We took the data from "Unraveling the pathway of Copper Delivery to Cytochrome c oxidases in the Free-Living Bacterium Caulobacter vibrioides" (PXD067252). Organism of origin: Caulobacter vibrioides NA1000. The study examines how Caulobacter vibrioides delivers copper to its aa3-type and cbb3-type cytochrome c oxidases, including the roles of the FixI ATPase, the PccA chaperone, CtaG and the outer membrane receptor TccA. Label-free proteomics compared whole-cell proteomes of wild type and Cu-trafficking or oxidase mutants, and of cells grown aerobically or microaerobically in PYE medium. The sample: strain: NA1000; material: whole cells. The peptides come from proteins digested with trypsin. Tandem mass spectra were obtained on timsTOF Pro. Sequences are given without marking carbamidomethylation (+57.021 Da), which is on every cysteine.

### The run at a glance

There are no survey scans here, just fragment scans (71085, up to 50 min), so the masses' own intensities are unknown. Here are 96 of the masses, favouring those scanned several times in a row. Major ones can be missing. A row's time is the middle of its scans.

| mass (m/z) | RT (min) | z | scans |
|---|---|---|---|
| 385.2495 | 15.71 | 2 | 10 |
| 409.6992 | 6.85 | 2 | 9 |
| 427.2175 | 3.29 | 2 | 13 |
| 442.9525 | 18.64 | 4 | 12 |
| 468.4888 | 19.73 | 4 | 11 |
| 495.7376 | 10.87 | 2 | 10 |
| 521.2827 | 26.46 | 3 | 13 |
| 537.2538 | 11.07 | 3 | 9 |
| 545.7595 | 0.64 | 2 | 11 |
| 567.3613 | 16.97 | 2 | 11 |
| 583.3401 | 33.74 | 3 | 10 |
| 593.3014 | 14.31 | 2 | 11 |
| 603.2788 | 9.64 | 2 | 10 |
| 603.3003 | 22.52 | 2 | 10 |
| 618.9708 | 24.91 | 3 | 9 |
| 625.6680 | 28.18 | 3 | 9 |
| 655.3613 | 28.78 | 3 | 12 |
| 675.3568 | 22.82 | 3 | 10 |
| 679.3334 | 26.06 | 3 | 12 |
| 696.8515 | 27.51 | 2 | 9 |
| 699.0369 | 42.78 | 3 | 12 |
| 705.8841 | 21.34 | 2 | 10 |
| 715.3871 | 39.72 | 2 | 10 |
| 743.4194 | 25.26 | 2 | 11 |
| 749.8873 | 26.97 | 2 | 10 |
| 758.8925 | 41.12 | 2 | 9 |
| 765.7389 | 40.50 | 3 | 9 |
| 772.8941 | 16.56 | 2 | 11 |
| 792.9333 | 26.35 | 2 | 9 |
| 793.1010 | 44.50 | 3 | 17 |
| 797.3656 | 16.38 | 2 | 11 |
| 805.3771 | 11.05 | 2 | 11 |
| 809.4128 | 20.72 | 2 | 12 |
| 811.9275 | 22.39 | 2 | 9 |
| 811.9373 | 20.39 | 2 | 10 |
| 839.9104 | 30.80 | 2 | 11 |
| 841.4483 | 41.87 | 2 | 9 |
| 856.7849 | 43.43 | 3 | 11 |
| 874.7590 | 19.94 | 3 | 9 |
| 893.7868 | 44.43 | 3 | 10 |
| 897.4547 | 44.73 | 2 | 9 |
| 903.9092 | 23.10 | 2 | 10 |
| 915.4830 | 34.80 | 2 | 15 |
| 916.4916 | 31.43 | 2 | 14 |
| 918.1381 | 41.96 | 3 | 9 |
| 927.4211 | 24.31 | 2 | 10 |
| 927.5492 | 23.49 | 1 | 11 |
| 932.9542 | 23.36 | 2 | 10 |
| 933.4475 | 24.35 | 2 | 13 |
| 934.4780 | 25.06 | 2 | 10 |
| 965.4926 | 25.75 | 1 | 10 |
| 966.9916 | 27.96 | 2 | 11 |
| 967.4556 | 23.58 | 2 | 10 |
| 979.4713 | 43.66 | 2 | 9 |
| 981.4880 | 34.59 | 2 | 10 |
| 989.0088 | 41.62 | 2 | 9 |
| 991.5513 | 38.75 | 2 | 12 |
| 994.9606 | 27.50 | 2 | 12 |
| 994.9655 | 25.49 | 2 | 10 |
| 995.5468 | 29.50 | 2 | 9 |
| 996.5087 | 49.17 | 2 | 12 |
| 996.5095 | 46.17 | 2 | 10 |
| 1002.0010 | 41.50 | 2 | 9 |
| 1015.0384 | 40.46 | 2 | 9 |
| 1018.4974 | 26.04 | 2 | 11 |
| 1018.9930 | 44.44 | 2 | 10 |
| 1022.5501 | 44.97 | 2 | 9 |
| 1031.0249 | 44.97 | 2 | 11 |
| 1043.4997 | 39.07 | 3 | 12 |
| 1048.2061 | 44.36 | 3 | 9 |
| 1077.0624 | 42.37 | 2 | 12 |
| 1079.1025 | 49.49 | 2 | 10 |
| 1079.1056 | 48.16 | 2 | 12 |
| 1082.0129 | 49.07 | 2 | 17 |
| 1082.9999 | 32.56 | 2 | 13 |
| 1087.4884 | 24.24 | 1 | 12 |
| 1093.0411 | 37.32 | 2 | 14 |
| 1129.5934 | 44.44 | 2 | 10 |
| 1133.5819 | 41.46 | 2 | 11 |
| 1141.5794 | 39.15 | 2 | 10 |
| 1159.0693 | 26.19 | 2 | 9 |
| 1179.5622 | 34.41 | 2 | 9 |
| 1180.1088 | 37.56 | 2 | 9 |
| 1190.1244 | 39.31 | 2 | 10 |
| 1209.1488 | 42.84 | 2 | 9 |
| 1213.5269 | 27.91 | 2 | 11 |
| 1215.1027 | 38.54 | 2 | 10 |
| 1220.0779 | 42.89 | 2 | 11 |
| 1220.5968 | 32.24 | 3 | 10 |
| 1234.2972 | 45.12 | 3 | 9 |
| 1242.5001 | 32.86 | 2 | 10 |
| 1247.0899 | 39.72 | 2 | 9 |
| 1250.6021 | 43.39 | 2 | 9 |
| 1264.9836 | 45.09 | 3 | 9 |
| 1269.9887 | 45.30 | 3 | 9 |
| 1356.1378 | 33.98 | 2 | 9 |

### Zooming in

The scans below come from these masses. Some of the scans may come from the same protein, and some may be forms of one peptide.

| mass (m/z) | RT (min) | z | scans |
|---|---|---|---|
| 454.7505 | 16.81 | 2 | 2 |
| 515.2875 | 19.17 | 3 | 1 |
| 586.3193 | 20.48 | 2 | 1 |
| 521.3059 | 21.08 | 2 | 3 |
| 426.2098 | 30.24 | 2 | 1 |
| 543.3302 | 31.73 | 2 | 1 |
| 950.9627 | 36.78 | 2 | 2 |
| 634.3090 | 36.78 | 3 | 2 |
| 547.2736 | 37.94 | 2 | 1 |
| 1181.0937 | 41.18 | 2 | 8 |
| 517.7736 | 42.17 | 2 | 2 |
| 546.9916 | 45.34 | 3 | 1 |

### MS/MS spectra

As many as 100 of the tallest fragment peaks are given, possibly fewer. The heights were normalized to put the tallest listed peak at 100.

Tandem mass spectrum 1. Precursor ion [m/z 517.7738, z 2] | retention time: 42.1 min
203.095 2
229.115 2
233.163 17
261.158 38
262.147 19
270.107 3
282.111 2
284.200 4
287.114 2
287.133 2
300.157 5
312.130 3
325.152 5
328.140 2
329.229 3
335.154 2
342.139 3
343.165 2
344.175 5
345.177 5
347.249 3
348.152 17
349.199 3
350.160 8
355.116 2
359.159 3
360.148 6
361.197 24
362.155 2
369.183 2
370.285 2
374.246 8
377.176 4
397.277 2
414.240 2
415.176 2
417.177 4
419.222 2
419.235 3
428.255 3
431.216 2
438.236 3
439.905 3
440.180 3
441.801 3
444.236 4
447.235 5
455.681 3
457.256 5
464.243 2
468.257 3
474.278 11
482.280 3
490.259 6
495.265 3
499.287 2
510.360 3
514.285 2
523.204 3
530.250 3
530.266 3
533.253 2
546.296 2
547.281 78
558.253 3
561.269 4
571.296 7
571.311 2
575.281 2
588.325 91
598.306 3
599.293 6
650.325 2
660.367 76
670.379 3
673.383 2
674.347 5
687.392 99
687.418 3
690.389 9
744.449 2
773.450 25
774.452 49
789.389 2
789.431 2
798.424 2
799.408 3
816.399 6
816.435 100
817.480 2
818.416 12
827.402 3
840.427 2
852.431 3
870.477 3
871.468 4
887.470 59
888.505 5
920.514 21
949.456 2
Matched peaks: 300.157 internal AEV, 344.175 y2-NH3, 348.152 b3, 361.197 y2, 444.236 y7++, 457.256 y3-NH3, 474.278 y3, 561.269 b5, 571.296 y4-NH3, 588.325 y4, 674.347 b6, 687.392 y5, 798.424 y6-H2O, 799.408 y6-NH3, 816.435 y6, 887.470 y7
Peptide call: FAEVNLWR (prob. 99%)

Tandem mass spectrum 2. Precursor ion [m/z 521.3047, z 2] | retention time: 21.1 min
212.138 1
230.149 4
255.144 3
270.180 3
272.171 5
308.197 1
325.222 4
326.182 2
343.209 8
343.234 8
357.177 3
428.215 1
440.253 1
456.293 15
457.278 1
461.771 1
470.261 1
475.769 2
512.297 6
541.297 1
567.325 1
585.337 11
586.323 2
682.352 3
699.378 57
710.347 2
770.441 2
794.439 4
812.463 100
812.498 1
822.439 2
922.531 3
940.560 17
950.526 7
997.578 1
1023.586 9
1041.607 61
Matched peaks: 212.138 b2-H2O, 230.149 b2, 255.144 y2-NH3, 272.171 y2, 325.222 b3-H2O, 326.182 y3-NH3, 343.209 y3, 343.234 b3, 357.177 internal LNE, 428.215 internal NELA, 440.253 b4-NH3, 456.293 y4, 457.278 b4, 470.261 internal LNEL, 512.297 p-H2O++, 567.325 y5-H2O, 585.337 y5, 586.323 b5, 682.352 y6-NH3, 699.378 y6, 770.441 b7, 812.463 y7, 940.560 y8, 1041.607 p
Peptide call: TKLNELAPR (prob. 99%)

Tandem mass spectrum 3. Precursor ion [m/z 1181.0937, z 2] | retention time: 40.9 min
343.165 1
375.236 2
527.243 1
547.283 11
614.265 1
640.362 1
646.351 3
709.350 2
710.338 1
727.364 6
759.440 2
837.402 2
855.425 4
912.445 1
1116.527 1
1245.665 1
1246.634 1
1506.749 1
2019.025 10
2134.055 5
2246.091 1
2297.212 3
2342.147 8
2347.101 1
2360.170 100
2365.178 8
Matched peaks: none
Peptide call: no peptide assigned
Some peaks fit a peptide that may have been co-isolated: LNDPSSIQGGFNSGNLLVGDISR/2 at m/z 1180.60, with 375.236 y3, 527.243 b5, 547.283 y5, 646.351 y6, 727.364 b7, 759.440 y7, 855.425 b8, 912.445 b9, 1116.527 b11

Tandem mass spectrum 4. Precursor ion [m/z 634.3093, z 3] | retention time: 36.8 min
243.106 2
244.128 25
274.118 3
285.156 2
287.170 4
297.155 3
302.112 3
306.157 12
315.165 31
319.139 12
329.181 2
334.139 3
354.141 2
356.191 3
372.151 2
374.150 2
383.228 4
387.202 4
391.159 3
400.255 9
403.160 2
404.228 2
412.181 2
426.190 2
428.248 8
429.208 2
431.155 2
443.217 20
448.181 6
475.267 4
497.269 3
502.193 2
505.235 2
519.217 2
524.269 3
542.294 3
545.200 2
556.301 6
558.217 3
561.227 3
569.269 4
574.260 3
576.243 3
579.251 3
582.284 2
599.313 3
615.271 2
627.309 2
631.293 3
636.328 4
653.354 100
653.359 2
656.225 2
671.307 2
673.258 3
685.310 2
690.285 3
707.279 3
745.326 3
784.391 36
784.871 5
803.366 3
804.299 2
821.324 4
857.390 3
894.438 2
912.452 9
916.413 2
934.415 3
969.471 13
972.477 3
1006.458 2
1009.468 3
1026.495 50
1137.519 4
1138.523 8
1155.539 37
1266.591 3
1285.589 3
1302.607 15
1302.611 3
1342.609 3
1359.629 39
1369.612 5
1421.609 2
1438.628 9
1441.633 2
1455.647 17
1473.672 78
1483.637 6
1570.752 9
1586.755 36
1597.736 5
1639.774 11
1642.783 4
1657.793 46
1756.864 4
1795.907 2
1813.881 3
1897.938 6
Matched peaks: 243.106 internal GGQ, 244.128 b3, 285.156 internal ING, 287.170 a4, 297.155 b4-H2O, 306.157 y2, 315.165 b4, 319.139 internal NGF, 334.139 internal GFE, 356.191 internal AING, 372.151 internal EGGQ, 374.150 internal GGQM, 391.159 internal GFEG, 400.255 a5, 426.190 y3-NH3, 428.248 b5, 443.217 y3, 448.181 internal NGFE, 505.235 y9-NH3++, 542.294 b6, 556.301 y4, 569.269 y10-H2O++, 582.284 b7-NH3, 599.313 b7, 636.328 y5-NH3, 653.354 y5, 671.307 y12-H2O++, 784.391 y6, 784.871 y14-H2O++, 912.452 y7, 969.471 y8, 1009.468 y9-NH3, 1026.495 y9, 1137.519 y10-H2O, 1155.539 y10, 1285.589 y11-NH3, 1302.607 y11, 1342.609 y12-NH3, 1359.629 y12, 1455.647 y13-H2O, 1473.672 y13, 1586.755 y14, 1639.774 y15-H2O, 1657.793 y15, 1756.864 y16, 1813.881 y17
Peptide call: SGVAINGFEGGQMPLHMR (prob. 99%)

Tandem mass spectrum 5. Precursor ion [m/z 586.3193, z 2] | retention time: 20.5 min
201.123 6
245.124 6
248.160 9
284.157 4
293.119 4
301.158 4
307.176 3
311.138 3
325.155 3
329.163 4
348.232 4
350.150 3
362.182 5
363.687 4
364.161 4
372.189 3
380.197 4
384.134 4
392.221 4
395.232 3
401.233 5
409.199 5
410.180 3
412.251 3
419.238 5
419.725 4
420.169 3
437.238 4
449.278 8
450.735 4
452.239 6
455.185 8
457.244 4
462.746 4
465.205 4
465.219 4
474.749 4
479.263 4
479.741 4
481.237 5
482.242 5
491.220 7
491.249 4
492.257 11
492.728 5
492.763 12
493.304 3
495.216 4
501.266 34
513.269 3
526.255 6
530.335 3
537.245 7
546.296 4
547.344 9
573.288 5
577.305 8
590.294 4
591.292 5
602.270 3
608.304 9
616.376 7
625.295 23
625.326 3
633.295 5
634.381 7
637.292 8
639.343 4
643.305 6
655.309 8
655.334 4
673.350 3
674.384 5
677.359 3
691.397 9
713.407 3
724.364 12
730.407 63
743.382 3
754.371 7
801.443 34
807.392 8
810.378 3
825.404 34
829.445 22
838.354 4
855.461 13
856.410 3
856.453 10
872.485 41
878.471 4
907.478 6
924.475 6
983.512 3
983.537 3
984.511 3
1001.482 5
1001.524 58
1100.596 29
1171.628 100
Matched peaks: none
Peptide call: unassigned

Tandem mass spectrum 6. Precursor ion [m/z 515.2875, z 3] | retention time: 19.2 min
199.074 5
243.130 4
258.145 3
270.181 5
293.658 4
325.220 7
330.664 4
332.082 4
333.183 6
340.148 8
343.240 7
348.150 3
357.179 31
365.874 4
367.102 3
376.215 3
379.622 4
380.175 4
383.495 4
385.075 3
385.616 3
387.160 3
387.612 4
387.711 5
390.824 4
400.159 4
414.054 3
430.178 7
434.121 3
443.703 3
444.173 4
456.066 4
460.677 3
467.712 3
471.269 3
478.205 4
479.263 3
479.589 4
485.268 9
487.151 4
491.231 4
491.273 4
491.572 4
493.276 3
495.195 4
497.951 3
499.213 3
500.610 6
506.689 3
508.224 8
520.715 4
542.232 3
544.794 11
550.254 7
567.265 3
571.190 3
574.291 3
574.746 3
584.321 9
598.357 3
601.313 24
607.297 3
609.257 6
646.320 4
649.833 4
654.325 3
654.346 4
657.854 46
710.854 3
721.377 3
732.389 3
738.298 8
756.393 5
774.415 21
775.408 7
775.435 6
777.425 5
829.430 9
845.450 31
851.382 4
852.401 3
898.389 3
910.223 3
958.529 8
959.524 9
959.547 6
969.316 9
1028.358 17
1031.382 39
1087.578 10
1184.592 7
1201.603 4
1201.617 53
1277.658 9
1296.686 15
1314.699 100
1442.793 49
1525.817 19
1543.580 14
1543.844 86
Relative to scan 2, this peptide measures about 502.25 Da heavier. Recurring here: scan 2's b3. Moved by the same mass: scan 2's y2 to 774.415 (y7 here), y3 to 845.450 (y8 here), y4 to 958.529 (y9 here), y5 to 1087.578 (y10 here), y6 to 1201.617 (y11 here).
Matched peaks: 293.658 b5++, 325.220 b3-H2O, 330.664 y6-NH3++, 343.240 b3, 357.179 internal LNE, 387.711 y7++, 485.268 internal KLNE, 601.313 y11++, 657.854 y12++, 756.393 y7-H2O, 774.415 y7, 845.450 y8, 958.529 y9, 959.524 y9 13C, 1087.578 y10, 1184.592 y11-NH3, 1201.617 y11, 1296.686 b12, 1314.699 y12, 1442.793 y13, 1543.844 p
Peptide call: TKLNELAPREGSTK (prob. 99%)

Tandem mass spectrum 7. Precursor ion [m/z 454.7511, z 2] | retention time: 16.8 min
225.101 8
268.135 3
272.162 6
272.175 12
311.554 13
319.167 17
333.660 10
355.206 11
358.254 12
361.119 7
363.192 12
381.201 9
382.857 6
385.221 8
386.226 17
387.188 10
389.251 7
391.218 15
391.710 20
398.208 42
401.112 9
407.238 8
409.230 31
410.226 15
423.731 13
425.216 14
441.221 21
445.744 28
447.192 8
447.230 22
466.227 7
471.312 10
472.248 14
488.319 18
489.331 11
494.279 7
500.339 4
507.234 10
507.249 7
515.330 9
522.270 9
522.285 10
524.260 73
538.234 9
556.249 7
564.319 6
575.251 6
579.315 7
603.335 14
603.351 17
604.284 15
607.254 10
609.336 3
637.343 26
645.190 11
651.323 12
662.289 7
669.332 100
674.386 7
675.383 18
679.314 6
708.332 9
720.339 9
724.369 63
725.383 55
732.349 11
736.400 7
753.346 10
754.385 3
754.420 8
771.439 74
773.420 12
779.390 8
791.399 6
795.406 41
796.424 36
Matched peaks: 272.162 b3, 272.175 y2, 319.167 b6++, 387.188 internal ASLD, 391.218 y3-H2O, 398.208 y7++, 409.230 y3, 445.744 p-H2O++, 507.234 y4-NH3, 524.260 y4, 609.336 a6, 637.343 b6, 724.369 y6, 795.406 y7
Peptide call: LASLDHPR (prob. 98%)

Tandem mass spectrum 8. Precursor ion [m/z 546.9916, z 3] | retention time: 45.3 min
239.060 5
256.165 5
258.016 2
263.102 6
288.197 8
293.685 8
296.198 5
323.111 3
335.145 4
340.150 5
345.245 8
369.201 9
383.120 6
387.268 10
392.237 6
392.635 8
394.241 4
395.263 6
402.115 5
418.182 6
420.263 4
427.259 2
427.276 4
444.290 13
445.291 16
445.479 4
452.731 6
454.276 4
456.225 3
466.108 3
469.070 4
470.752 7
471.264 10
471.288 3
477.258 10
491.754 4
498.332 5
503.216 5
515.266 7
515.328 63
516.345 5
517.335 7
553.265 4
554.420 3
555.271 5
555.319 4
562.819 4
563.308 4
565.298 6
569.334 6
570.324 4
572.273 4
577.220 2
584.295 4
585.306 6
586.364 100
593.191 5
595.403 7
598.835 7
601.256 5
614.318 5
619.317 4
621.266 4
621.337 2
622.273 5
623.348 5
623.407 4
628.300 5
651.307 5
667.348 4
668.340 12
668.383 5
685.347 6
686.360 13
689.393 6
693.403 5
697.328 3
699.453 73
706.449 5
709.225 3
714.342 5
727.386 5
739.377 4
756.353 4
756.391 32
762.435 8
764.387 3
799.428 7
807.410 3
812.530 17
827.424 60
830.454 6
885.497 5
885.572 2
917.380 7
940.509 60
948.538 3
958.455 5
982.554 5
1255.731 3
Matched peaks: 256.165 internal AAL, 293.685 y6++, 387.268 y3, 427.259 y4-NH3, 444.290 y4, 470.752 b10++, 515.328 y5, 562.819 b12++, 569.334 y6-NH3, 586.364 y6, 614.318 b6, 667.348 b7-H2O, 685.347 b7, 699.453 y7, 756.391 b8, 799.428 a9, 812.530 y8, 827.424 b9, 940.509 b10
Peptide call: KGAELDAAALIAAGVIR (prob. 99%)

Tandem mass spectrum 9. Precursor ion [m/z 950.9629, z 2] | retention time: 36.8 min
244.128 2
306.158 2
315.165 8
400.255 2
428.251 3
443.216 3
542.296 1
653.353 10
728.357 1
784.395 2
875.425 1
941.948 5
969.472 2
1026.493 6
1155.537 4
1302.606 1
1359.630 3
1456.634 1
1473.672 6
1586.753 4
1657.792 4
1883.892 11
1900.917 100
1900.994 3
Same neutral mass as scan 4, in a different charge state and at about the same time. Recurring here: that scan's y8, y9, y10, y11, y12, y13, y14 and y15.
Matched peaks: 244.128 b3, 306.158 y2, 315.165 b4, 400.255 a5, 428.251 b5, 443.216 y3, 542.296 b6, 653.353 y5, 784.395 y6, 875.425 b9, 941.948 p-H2O++, 969.472 y8, 1026.493 y9, 1155.537 y10, 1302.606 y11, 1359.630 y12, 1456.634 y13-NH3, 1473.672 y13, 1586.753 y14, 1657.792 y15, 1900.917 p
Peptide call: SGVAINGFEGGQMPLHMR (prob. 99%)

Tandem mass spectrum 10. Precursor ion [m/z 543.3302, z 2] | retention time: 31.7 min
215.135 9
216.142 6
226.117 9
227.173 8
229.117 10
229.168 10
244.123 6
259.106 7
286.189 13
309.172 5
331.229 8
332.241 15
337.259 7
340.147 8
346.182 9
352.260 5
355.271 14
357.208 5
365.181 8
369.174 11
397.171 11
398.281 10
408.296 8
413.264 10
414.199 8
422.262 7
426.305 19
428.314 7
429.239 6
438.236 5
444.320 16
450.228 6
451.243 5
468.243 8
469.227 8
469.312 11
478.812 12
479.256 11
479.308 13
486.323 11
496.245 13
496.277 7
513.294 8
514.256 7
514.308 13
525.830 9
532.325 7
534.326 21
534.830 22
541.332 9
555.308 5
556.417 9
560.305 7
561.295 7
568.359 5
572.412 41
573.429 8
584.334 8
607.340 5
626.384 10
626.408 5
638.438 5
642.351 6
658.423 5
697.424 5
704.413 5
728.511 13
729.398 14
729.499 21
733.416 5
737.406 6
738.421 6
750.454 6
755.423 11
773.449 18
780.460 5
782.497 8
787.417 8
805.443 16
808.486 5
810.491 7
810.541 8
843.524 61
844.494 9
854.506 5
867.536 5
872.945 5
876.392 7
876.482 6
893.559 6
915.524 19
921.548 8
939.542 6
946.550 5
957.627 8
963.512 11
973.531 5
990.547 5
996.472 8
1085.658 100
Matched peaks: 215.135 a2, 331.229 y3, 340.147 b3-H2O, 355.271 internal KLL, 397.171 b4-H2O, 413.264 y8-H2O++, 422.262 y8++, 426.305 y4-H2O, 444.320 y4, 478.812 y9++, 496.245 b5-H2O, 514.256 b5, 534.326 p-H2O++, 534.830 p-H2O++ 13C, 572.412 y5, 642.351 b6, 728.511 y7, 737.406 b7-H2O, 755.423 b7, 843.524 y8, 921.548 b9-H2O, 939.542 b9, 1085.658 p
Peptide call: ELDGVKLLAK (prob. 99%)

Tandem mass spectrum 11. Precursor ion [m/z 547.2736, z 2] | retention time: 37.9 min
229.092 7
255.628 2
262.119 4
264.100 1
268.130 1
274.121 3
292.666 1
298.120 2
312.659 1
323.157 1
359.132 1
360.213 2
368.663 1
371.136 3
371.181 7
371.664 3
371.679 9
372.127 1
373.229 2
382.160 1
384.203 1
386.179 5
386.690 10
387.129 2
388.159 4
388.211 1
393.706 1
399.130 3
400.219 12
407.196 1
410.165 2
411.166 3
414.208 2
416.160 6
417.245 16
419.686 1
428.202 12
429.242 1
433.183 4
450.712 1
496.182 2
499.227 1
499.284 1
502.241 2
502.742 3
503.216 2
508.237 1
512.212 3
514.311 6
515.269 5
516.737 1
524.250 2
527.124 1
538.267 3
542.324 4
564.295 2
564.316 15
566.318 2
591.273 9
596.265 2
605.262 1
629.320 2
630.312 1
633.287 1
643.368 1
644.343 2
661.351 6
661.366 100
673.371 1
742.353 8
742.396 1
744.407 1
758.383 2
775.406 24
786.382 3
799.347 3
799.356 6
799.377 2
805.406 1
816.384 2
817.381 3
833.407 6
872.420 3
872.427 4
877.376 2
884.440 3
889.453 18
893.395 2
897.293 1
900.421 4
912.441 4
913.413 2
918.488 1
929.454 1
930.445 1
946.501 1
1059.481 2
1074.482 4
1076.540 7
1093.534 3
Matched peaks: 229.092 internal NN, 262.119 internal FN, 388.211 y6++, 400.219 y3-NH3, 416.160 b4-NH3, 417.245 y3, 433.183 b4, 514.311 internal PFRL, 515.269 internal NPFR, 538.267 p-H2O++, 564.316 y4, 644.343 y5-NH3, 661.366 y5, 758.383 y6-NH3, 775.406 y6, 805.406 a7, 816.384 b7-NH3, 833.407 b7, 872.427 y7-NH3, 889.453 y7, 929.454 b8-NH3, 946.501 b8
Peptide call: GFNNPFRLE (prob. 99%)

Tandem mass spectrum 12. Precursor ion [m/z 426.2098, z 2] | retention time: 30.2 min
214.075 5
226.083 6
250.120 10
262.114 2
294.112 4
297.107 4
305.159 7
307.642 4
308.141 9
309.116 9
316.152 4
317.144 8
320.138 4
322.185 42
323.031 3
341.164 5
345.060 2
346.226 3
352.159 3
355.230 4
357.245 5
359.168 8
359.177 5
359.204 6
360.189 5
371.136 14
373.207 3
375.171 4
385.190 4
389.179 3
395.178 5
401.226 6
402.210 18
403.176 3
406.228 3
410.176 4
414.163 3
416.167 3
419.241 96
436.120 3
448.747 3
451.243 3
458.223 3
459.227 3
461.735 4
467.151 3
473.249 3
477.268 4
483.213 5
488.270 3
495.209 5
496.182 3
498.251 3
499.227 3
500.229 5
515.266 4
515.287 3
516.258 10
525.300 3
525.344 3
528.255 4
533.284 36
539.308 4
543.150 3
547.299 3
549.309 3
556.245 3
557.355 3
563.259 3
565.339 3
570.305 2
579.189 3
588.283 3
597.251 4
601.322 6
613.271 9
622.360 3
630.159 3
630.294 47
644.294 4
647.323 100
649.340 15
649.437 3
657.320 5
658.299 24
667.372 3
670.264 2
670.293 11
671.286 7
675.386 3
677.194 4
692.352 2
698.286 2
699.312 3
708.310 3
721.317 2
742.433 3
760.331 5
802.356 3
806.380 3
Compared with scan 11, this peptide measures about 242.13 Da lighter. Moved by the same mass: scan 11's y4 to 322.185 (y2 here), y5 to 419.241 (y3 here), y6 to 533.284 (y4 here), y7 to 647.323 (y5 here).
Matched peaks: 305.159 y2-NH3, 322.185 y2, 359.168 internal NPF, 401.226 y3-H2O, 402.210 y3-NH3, 419.241 y3, 516.258 y4-NH3, 533.284 y4, 630.294 y5-NH3, 647.323 y5
Peptide call: GFNNPFR (prob. 95%)

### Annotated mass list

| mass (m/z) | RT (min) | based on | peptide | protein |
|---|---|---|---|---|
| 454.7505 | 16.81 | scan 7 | LASLDHPR | Nucleoside-diphosphate-sugar epimerase (A0A0H3C7B7) |
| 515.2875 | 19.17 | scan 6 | TKLNELAPREGSTK | rplO |
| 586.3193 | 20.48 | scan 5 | unlabelled | - |
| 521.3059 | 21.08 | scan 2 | TKLNELAPR | rplO |
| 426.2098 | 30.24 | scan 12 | GFNNPFR | rplO |
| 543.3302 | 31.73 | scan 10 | ELDGVKLLAK | rplO |
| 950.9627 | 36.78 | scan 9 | SGVAINGFEGGQMPLHMR | rplO |
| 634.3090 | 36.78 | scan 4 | SGVAINGFEGGQMPLHMR | rplO |
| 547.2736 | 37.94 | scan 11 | GFNNPFRLE | rplO |
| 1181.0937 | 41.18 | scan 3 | unlabelled | - |
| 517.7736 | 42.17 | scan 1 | FAEVNLWR | rplO |
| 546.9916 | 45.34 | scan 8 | KGAELDAAALIAAGVIR | rplO |

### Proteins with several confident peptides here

- Scans 1, 2, 4, 6, 8, 9, 10, 11 and 12: 8 peptides of Large ribosomal subunit protein uL15 (rplO, B8H4F3). These scans cover residues 2-15, 43-60, 65-81, 93-109 and 111-120 of its 161 residues.